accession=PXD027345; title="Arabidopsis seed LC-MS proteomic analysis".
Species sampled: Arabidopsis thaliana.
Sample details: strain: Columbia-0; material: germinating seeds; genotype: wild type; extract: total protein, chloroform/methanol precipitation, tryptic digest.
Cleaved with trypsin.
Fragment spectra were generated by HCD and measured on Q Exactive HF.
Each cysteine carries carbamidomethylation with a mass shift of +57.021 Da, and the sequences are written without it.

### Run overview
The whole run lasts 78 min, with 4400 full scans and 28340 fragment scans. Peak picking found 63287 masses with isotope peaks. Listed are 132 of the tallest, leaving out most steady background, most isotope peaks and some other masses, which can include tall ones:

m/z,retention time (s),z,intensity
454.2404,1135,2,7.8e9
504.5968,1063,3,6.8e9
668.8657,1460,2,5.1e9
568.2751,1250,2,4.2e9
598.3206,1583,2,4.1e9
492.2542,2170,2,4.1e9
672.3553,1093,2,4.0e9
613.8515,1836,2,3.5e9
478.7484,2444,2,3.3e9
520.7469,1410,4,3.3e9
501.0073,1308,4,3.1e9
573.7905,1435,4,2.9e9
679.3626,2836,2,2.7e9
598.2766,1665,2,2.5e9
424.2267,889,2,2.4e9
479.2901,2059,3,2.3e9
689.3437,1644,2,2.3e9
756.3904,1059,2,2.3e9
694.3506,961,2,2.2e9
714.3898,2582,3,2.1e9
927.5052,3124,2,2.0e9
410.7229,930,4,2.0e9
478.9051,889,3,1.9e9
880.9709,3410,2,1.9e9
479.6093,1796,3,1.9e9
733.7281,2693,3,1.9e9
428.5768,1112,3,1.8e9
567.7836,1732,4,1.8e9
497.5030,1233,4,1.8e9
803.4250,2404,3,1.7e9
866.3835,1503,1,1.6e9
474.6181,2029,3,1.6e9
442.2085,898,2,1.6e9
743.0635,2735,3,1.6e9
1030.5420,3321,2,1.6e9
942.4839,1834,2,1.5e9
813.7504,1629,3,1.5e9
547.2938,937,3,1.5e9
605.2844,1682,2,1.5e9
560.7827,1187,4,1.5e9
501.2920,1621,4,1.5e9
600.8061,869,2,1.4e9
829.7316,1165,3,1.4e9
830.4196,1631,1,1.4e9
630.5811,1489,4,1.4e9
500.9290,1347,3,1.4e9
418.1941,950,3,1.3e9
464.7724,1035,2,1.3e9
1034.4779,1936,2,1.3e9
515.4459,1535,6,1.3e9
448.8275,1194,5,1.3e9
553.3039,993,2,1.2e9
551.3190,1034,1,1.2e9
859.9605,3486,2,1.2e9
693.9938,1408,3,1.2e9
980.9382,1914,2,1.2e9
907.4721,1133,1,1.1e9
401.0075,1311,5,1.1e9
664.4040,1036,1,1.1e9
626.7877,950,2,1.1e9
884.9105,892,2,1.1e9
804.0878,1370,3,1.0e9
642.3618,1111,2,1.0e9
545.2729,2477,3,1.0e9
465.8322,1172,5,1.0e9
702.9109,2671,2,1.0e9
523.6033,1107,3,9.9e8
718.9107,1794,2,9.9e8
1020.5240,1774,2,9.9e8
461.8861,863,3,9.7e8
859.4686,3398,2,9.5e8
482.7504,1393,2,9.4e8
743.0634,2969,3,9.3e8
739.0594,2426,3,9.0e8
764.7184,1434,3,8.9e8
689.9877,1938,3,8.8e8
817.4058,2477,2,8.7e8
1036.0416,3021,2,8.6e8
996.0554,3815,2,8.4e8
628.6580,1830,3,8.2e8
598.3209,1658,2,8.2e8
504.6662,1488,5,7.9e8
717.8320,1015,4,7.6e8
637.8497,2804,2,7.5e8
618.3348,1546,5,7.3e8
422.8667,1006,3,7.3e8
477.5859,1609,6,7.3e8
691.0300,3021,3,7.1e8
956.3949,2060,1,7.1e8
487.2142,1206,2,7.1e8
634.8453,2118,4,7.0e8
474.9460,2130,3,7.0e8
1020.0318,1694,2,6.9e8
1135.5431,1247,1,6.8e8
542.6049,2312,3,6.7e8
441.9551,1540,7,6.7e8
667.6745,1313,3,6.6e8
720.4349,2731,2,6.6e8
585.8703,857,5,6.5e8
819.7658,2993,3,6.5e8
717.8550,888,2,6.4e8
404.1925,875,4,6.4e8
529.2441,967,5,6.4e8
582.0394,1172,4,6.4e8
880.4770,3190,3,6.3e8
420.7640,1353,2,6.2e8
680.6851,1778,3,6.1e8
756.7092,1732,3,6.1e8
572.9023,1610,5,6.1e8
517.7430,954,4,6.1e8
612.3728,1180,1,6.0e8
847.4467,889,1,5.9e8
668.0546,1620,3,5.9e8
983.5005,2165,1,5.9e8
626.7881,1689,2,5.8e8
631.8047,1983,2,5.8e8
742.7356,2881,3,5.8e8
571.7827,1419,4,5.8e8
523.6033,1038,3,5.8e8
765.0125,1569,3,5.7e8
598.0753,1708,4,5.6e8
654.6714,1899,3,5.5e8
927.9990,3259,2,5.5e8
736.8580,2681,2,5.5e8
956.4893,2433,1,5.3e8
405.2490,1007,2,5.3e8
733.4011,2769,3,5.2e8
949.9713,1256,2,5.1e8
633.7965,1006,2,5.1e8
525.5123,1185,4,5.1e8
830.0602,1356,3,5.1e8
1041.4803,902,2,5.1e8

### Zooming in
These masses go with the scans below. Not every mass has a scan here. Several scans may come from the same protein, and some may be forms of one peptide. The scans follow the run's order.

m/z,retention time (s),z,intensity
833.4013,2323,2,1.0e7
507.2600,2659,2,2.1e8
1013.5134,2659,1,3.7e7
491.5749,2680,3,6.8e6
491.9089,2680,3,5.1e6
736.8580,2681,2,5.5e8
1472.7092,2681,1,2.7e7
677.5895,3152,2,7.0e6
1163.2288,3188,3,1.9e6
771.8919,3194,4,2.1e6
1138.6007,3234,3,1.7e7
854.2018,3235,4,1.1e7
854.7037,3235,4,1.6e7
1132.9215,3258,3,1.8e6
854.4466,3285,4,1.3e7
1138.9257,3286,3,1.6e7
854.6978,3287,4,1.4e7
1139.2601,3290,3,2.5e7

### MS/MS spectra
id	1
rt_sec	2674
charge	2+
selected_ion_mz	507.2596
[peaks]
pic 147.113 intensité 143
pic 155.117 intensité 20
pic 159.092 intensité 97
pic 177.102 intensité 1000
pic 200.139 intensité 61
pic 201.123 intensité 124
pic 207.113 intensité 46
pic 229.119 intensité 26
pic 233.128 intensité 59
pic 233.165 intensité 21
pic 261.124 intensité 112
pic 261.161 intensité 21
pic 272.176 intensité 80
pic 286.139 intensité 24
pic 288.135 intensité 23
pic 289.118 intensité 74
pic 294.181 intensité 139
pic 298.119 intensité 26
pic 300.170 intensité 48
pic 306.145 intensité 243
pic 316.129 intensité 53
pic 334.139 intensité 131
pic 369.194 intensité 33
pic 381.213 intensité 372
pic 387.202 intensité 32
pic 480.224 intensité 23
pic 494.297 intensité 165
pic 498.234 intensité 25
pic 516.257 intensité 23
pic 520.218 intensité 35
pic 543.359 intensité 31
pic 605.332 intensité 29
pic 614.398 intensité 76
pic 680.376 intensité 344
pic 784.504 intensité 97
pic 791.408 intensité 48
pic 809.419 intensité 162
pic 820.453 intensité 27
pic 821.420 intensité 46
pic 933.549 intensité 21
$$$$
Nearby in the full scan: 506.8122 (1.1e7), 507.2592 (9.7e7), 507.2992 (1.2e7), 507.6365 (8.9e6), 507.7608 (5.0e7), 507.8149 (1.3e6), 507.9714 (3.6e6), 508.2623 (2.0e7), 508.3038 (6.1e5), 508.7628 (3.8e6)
ID: GFEWISFK
Match confidence: 99%
Runners-up: none found
Peaks accounted for: y1+ (147.113) | immonium W (159.092) | a2+ (177.102) | int IS (201.123) | int WI-CO (272.176) | y2+ (294.181) | int WI (300.170) | a3+ (306.145) | b3-H2O+ (316.129) | b3+ (334.139) | int WIS-H2O (369.194) | y3+ (381.213) | int WIS (387.202) | y4+ (494.297) | b4+ (520.218) | y5+ (680.376) | y6-H2O+ (791.408) | y6+ (809.419)

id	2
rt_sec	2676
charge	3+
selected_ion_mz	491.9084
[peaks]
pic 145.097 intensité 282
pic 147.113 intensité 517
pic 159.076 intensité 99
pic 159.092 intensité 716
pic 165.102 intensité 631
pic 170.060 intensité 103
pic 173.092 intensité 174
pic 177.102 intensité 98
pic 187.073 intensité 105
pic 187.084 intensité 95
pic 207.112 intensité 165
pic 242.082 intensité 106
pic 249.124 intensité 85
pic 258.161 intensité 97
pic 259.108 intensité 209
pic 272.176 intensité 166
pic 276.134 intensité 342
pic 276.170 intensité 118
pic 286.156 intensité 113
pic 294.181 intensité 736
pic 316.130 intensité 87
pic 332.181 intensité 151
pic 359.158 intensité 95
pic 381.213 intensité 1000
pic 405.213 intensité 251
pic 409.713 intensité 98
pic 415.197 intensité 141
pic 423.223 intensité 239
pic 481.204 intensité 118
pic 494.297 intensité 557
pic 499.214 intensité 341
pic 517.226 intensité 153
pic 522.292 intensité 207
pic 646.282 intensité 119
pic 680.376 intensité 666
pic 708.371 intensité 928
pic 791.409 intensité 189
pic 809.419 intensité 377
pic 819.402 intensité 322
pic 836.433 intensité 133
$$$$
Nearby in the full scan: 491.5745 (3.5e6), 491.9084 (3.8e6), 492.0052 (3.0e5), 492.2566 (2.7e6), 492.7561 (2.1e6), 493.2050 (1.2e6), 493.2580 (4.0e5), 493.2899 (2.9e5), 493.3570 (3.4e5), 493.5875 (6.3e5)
ID: TAGETGFEWISFK with an M+1 precursor
Match confidence: 99%
Runners-up: none found
Peaks accounted for: a2+ (145.097) | y1+ (147.113) | int TG (159.076) | immonium W (159.092) | b2+ (173.092) | int GE (187.073) | y2-H2O+ (276.170) | y2+ (294.181) | int EW (316.130) | y5-NH3++ (332.181) | b4+ (359.158) | y3+ (381.213) | y6++ (405.213) | y4+ (494.297) | b6-H2O+ (499.214) | b6+ (517.226) | b7-H2O+ (646.282) | y5+ (680.376) | y6-H2O+ (791.409) | y6+ (809.419)

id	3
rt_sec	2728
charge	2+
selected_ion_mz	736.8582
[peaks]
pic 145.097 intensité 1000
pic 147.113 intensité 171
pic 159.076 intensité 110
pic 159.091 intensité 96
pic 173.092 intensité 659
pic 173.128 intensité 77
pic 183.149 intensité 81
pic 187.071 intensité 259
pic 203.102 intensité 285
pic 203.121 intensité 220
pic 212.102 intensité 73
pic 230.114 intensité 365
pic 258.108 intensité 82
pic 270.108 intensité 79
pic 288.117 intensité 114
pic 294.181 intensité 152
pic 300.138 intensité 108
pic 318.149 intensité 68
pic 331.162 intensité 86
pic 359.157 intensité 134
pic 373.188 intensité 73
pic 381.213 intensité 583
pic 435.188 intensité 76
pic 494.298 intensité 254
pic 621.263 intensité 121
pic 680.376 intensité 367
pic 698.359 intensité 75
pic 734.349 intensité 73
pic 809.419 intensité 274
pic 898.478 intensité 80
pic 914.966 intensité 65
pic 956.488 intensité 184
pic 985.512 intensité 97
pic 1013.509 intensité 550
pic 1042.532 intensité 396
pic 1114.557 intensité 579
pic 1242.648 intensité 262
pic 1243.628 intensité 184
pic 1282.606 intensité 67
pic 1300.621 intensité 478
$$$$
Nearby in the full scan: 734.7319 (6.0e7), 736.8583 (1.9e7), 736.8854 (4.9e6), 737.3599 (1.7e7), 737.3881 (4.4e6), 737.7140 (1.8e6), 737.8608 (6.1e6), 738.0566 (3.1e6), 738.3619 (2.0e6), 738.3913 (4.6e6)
Relative to scan 1, this peptide measures about 459.20 Da heavier. Shared peaks include that scan's y1+, y2+, y3+, y4+, y5+ and y6+.
ID: TAGETGFEWISFK
Match confidence: 99%
Runners-up: none found
Peaks accounted for: a2+ (145.097) | y1+ (147.113) | int TG (159.076) | immonium W (159.091) | b2+ (173.092) | int GE (187.071) | b3-H2O+ (212.102) | b3+ (230.114) | int AGE (258.108) | int GET-H2O (270.108) | int GET (288.117) | y2+ (294.181) | a4+ (331.162) | b4+ (359.157) | y3+ (381.213) | int ETGF (435.188) | y4+ (494.298) | y5+ (680.376) | y6+ (809.419) | y7+ (956.488) | y8+ (1013.509) | y9+ (1114.557) | y11-H2O+ (1282.606) | y11+ (1300.621)

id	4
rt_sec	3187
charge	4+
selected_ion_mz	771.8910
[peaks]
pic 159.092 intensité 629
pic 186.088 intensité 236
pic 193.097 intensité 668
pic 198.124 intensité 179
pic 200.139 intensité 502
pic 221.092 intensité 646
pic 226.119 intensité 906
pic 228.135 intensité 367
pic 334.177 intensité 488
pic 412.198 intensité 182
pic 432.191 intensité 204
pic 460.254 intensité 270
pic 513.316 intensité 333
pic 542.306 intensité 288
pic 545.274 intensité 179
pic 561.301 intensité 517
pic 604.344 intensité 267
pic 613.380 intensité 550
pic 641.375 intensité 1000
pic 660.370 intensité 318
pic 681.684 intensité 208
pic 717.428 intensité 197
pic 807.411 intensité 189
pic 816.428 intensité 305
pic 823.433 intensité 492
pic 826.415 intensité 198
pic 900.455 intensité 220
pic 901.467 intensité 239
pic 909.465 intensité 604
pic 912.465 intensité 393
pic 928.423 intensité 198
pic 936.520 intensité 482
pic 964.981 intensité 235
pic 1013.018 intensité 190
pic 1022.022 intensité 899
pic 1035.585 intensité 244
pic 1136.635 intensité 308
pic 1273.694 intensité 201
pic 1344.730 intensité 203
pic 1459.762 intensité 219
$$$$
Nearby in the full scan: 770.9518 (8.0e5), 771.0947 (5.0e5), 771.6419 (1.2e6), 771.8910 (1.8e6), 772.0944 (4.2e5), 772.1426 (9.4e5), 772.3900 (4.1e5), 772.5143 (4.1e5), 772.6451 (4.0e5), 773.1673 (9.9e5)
ID: GYLYSGGMVLPQWTAN(deam)AHTVLYVTGGQAK with an M+1 precursor
Match confidence: 90%
Runners-up: none found
Peaks accounted for: immonium W (159.092) | int GQ (186.088) | a2+ (193.097) | int PQ-CO (198.124) | y2-H2O+ (200.139) | b2+ (221.092) | int PQ (226.119) | b3+ (334.177) | int PQW (412.198) | y5+ (460.254) | y6+ (561.301) | y7+ (660.370) | y19+++ (681.684) | y16++ (816.428) | y8+ (823.433) | y17-H2O++ (900.455) | y17++ (909.465) | b9+ (928.423) | y9+ (936.520) | y18-NH3++ (964.981) | y19-H2O++ (1013.018) | y19++ (1022.022) | y10+ (1035.585) | y11+ (1136.635) | y12+ (1273.694) | y13+ (1344.730) | y14+ (1459.762)

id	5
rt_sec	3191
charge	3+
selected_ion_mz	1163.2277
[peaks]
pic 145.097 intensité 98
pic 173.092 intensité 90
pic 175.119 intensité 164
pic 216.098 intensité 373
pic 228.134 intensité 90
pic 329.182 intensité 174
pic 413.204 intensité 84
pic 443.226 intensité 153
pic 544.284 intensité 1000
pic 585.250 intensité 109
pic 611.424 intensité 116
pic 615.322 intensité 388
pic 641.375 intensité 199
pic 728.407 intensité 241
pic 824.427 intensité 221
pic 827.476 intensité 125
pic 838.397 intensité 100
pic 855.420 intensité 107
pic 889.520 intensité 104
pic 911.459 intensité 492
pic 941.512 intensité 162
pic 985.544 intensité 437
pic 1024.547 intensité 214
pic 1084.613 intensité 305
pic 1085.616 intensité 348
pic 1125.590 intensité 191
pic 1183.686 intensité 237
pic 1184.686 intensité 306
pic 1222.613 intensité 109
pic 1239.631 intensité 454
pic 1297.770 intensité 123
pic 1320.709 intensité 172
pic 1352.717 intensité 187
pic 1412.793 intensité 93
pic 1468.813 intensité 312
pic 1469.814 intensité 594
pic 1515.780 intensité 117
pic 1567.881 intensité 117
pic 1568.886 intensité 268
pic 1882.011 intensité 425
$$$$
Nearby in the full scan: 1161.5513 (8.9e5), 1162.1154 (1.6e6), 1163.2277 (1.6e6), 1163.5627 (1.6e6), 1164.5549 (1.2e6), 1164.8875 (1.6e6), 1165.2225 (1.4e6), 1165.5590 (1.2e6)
ID: TAGETGFEWISFKTNDN(deam)AYINTLSGQTSYLR with an M+2 precursor
Match confidence: 40%
Runners-up: TAGETGFEWISFKTN(deam)DNAYINTLSGQTSYLR with an M+2 precursor, probability 35%; TAGETGFEWISFKTNDNAYINTLSGQTSYLR with an M+3 precursor, probability 15%
Peaks accounted for, assuming the first: a2+ (145.097) | b2+ (173.092) | y1+ (175.119) | int INT (329.182) | y7+ (824.427) | y8+ (911.459) | y9+ (1024.547) | y10+ (1125.590) | y11-NH3+ (1222.613) | y11+ (1239.631) | y12+ (1352.717) | y13+ (1515.780)

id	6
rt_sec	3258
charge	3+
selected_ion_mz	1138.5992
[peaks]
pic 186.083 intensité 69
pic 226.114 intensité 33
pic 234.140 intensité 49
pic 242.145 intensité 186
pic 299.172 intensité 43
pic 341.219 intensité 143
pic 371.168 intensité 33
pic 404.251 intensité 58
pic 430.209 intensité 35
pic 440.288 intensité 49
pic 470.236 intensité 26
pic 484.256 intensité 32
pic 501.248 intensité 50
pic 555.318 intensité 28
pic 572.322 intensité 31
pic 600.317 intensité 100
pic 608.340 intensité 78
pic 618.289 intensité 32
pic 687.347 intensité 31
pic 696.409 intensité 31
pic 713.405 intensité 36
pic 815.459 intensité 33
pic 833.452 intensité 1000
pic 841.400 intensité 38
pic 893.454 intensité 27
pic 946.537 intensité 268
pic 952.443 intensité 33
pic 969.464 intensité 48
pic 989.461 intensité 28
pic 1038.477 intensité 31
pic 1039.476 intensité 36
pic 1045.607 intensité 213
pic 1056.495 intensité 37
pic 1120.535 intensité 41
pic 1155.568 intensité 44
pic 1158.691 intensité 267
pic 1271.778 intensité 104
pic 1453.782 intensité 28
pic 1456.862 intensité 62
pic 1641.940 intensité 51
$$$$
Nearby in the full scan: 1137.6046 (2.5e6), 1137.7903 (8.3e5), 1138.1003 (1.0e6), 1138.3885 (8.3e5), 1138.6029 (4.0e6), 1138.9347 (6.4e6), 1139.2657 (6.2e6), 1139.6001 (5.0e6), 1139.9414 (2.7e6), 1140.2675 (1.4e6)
ID: IQVVDDNGQSVFNEQVGQGQIIVIPQGFAVSK
Match confidence: 99%
Runners-up: none found
Peaks accounted for: int GQI (299.172) | b3+ (341.219) | int GQGQ (371.168) | y4+ (404.251) | int PQGF (430.209) | b4+ (440.288) | int PQGFA (501.248) | b5+ (555.318) | int PQGFAV (600.317) | y6+ (608.340) | y8+ (833.452) | b8+ (841.400) | y9+ (946.537) | b9-NH3+ (952.443) | b9+ (969.464) | b10-H2O+ (1038.477) | b10-NH3+ (1039.476) | y10+ (1045.607) | b10+ (1056.495) | b11+ (1155.568) | y11+ (1158.691) | y12+ (1271.778) | y14+ (1456.862) | y16+ (1641.940)

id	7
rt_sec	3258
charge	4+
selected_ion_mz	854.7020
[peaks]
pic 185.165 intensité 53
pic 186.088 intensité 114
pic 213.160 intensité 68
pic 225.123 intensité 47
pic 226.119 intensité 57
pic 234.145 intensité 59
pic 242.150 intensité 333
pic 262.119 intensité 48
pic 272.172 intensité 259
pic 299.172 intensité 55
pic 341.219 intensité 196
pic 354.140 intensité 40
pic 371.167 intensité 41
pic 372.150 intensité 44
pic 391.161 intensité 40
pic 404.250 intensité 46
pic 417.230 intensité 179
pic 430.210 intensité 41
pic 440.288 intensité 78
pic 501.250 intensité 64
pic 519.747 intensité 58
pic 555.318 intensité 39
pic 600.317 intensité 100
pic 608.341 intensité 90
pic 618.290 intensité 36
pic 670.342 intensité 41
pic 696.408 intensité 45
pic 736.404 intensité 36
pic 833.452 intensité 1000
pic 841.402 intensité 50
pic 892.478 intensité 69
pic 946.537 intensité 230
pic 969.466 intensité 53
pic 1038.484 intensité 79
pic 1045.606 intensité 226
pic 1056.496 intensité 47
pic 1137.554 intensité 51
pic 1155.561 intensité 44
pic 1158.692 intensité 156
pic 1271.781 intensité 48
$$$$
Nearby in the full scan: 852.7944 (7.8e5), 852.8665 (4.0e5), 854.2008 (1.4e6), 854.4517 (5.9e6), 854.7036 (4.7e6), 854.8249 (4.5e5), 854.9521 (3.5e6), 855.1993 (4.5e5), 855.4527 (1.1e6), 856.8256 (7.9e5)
ID: IQVVDDNGQSVFNEQVGQGQIIVIPQGFAVSK with an M+2 precursor
Match confidence: 85%
Runners-up: IQVVDDNGQSVFN(deam)EQVGQGQIIVIPQGFAVSK with an M+1 precursor, probability 5%
Peaks accounted for, assuming the first: int IV-CO (185.165) | int GQ (186.088) | int IV (213.160) | b2-NH3+ (225.123) | int PQ (226.119) | y2+ (234.145) | b2+ (242.150) | int FN (262.119) | int GQI (299.172) | b3+ (341.219) | int NEQ-H2O (354.140) | int GQGQ (371.167) | int NEQ (372.150) | int FNE (391.161) | y4+ (404.250) | y8++ (417.230) | int PQGF (430.210) | b4+ (440.288) | int PQGFA (501.250) | b5+ (555.318) | int PQGFAV (600.317) | y6+ (608.341) | b6+ (670.342) | y7+ (736.404) | y8+ (833.452) | b8+ (841.402) | y9+ (946.537) | b9+ (969.466) | b10-H2O+ (1038.484) | y10+ (1045.606) | b10+ (1056.496) | b11-H2O+ (1137.554) | b11+ (1155.561) | y11+ (1158.692) | y12+ (1271.781)

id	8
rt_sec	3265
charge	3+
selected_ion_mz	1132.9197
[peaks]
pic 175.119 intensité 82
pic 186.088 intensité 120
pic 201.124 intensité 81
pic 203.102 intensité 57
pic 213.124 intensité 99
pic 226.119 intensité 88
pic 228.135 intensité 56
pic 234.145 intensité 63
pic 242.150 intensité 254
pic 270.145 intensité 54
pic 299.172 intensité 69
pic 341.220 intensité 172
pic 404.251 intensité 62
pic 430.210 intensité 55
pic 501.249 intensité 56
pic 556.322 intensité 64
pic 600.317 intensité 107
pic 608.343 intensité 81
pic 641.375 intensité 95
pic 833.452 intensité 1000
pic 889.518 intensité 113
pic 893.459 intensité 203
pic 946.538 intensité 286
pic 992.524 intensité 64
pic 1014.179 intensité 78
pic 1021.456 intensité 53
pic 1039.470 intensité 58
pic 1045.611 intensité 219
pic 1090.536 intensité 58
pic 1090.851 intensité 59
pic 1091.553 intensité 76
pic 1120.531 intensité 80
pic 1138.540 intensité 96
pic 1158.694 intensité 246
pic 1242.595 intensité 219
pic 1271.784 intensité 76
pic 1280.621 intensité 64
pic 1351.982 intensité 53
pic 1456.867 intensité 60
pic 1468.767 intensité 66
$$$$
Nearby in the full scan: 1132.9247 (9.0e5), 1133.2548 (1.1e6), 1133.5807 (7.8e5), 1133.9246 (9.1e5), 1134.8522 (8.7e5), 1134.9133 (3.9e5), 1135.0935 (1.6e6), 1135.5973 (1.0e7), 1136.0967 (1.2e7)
ID: IQVVDDN(-nh3)GQSVFNEQVGQGQIIVIPQGFAVSK
Match confidence: 25%
Runners-up: IQVVDDNGQ(-nh3)SVFNEQVGQGQIIVIPQGFAVSK, probability 10%; another sequence or form, probability 65%
Peaks accounted for, assuming the first: int GQ (186.088) | int PQ (226.119) | int QV (228.135) | y2+ (234.145) | b2+ (242.150) | int GQI (299.172) | b3+ (341.220) | y4+ (404.251) | int PQGF (430.210) | int PQGFA (501.249) | int PQGFAV (600.317) | y6+ (608.343) | y8+ (833.452) | y9+ (946.538) | b10-H2O+ (1021.456) | b10+ (1039.470) | y10+ (1045.611) | b11-H2O+ (1120.531) | b11+ (1138.540) | y11+ (1158.694) | y12+ (1271.784) | y14+ (1456.867)

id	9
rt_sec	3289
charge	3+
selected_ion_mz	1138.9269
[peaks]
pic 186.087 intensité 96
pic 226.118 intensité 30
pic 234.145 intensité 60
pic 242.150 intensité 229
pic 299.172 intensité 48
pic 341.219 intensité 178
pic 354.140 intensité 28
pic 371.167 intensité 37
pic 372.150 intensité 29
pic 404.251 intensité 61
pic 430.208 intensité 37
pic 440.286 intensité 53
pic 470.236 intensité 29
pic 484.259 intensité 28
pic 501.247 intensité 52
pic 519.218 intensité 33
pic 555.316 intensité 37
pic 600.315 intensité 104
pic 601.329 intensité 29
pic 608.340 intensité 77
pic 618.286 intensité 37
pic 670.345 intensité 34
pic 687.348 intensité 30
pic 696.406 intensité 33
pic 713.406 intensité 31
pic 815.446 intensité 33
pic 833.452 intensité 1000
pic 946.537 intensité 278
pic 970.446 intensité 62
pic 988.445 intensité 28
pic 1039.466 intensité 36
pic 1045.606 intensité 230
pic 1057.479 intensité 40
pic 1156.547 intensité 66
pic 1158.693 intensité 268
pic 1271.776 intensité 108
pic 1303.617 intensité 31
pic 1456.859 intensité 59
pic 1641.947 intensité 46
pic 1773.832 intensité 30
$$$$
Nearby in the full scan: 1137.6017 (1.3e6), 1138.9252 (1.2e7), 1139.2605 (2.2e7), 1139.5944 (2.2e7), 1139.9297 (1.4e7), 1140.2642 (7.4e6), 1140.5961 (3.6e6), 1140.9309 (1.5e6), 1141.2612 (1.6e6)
Against scan 6, this peptide measures about 0.98 Da heavier. Shared peaks include that scan's y6+, y8+, y9+, y10+, y11+, y12+, y14+ and y16+. Shifted by that mass: that scan's b9+ to 970.446, b10+ to 1057.479, b11+ to 1156.547.
ID: IQVVDDN(deam)GQSVFNEQVGQGQIIVIPQGFAVSK
Match confidence: 90%
Runners-up: IQVVDDNGQ(deam)SVFNEQVGQGQIIVIPQGFAVSK, probability 5%
Peaks accounted for, assuming the first: int GQ (186.087) | int PQ (226.118) | y2+ (234.145) | b2+ (242.150) | int GQI (299.172) | b3+ (341.219) | int NEQ-H2O (354.140) | int GQGQ (371.167) | int NEQ (372.150) | y4+ (404.251) | int PQGF (430.208) | b4+ (440.286) | int PQGFA (501.247) | int FNEQ (519.218) | b5+ (555.316) | int PQGFAV (600.315) | y6+ (608.340) | b6+ (670.345) | y8-H2O+ (815.446) | y8+ (833.452) | y9+ (946.537) | b9+ (970.446) | b10-H2O+ (1039.466) | y10+ (1045.606) | b10+ (1057.479) | b11+ (1156.547) | y11+ (1158.693) | y12+ (1271.776) | b12+ (1303.617) | y14+ (1456.859) | y16+ (1641.947) | b16+ (1773.832)

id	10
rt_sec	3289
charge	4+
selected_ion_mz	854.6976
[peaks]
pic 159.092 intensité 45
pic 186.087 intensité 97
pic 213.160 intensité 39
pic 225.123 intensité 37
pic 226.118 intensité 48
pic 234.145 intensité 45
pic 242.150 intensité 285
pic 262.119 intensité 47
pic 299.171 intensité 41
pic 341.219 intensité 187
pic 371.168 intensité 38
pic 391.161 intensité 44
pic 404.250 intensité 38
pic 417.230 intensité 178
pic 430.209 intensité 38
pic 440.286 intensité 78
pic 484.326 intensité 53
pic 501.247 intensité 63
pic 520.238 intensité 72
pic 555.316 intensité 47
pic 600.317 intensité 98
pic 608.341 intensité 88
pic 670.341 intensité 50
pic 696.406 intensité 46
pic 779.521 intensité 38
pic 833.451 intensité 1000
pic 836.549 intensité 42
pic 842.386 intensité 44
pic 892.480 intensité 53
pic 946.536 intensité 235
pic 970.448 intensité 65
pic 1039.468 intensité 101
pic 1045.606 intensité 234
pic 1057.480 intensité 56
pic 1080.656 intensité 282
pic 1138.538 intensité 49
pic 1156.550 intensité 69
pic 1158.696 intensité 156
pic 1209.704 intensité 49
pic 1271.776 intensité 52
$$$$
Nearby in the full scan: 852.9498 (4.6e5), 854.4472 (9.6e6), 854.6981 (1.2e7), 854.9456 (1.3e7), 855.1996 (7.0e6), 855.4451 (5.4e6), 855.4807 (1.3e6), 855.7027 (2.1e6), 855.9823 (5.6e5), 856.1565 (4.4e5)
ID: IQVVDDN(deam)GQSVFNEQVGQGQIIVIPQGFAVSK with an M+1 precursor
Match confidence: 80%
Runners-up: another sequence or form, probability 20%
Peaks accounted for: int GQ (186.087) | int IV (213.160) | b2-NH3+ (225.123) | int PQ (226.118) | y2+ (234.145) | b2+ (242.150) | int FN (262.119) | int GQI (299.171) | b3+ (341.219) | int GQGQ (371.168) | int FNE (391.161) | y4+ (404.250) | y8++ (417.230) | int PQGF (430.209) | b4+ (440.286) | int PQGFA (501.247) | b5+ (555.316) | int PQGFAV (600.317) | y6+ (608.341) | b6+ (670.341) | y8+ (833.451) | b8+ (842.386) | y9+ (946.536) | b9+ (970.448) | b10-H2O+ (1039.468) | y10+ (1045.606) | b10+ (1057.480) | b11-H2O+ (1138.538) | b11+ (1156.550) | y11+ (1158.696) | y12+ (1271.776)

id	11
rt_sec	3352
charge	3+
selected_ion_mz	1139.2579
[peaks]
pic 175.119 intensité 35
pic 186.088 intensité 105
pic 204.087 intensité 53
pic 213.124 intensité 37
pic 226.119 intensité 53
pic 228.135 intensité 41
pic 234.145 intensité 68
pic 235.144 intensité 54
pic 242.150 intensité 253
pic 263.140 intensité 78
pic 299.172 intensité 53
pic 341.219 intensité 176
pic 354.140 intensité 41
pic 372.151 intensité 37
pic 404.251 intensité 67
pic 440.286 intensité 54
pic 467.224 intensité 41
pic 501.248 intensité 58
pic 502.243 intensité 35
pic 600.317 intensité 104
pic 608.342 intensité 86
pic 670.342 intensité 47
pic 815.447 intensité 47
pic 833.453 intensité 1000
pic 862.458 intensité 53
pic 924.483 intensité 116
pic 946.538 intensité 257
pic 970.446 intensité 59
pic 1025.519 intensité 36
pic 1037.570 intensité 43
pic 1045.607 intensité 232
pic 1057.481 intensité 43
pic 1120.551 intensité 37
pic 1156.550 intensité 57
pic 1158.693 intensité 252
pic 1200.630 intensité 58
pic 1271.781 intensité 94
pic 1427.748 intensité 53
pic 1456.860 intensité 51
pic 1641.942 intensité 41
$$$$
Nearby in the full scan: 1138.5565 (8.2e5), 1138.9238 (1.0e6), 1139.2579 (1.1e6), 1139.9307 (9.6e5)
ID: IQVVDDN(deam)GQSVFNEQVGQGQIIVIPQGFAVSK with an M+1 precursor
Match confidence: 65%
Runners-up: IQVVDDN(deam)GQSVFN(deam)EQVGQGQIIVIPQGFAVSK, probability 15%; IQVVDDN(deam)GQSVFNEQ(deam)VGQGQIIVIPQGFAVSK, probability 5%; another sequence or form, probability 15%
Peaks accounted for, assuming the first: int GQ (186.088) | int PQ (226.119) | int QV (228.135) | y2+ (234.145) | b2+ (242.150) | int GQI (299.172) | b3+ (341.219) | int NEQ-H2O (354.140) | int NEQ (372.151) | y4+ (404.251) | b4+ (440.286) | int PQGFA (501.248) | int PQGFAV (600.317) | y6+ (608.342) | b6+ (670.342) | y8-H2O+ (815.447) | y8+ (833.453) | y9+ (946.538) | b9+ (970.446) | y29+++ (1025.519) | y10+ (1045.607) | b10+ (1057.481) | b11+ (1156.550) | y11+ (1158.693) | y12+ (1271.781) | y14+ (1456.860) | y16+ (1641.942)

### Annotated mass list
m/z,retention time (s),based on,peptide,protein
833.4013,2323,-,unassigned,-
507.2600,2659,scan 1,GFEWISFK,CRD
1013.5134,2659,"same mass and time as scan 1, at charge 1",GFEWISFK,CRD
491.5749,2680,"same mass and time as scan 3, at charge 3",TAGETGFEWISFK,CRD
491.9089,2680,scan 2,TAGETGFEWISFK with an M+1 precursor,CRD
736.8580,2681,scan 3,TAGETGFEWISFK,CRD
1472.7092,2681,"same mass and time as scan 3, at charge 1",TAGETGFEWISFK,CRD
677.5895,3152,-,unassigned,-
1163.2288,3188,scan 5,TAGETGFEWISFKTNDN(deam)AYINTLSGQTSYLR with an M+2 precursor (uncertain),CRD
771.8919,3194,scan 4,GYLYSGGMVLPQWTAN(deam)AHTVLYVTGGQAK with an M+1 precursor,CRD
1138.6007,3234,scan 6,IQVVDDNGQSVFNEQVGQGQIIVIPQGFAVSK,CRD
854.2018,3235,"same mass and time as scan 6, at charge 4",IQVVDDNGQSVFNEQVGQGQIIVIPQGFAVSK,CRD
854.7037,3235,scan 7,IQVVDDNGQSVFNEQVGQGQIIVIPQGFAVSK with an M+2 precursor,CRD
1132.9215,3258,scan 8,IQVVDDN(-nh3)GQSVFNEQVGQGQIIVIPQGFAVSK (only a guess),"CRD, if the peptide is right"
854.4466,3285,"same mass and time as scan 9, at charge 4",IQVVDDN(deam)GQSVFNEQVGQGQIIVIPQGFAVSK (site uncertain),CRD
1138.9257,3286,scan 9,IQVVDDN(deam)GQSVFNEQVGQGQIIVIPQGFAVSK (site uncertain),CRD
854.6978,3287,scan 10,IQVVDDN(deam)GQSVFNEQVGQGQIIVIPQGFAVSK with an M+1 precursor (uncertain),"CRD, if the peptide is right"
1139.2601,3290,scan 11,IQVVDDN(deam)GQSVFNEQVGQGQIIVIPQGFAVSK with an M+1 precursor (modification uncertain),CRD

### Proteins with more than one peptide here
- Scans 1, 2, 3, 4, 5, 6, 7, 9 and 11: 5 peptides of 12S seed storage protein CRD (CRD, Q9ZWA9). These scans cover residues 322-413 of its 451 residues. Scans 8 and 10 may belong here too.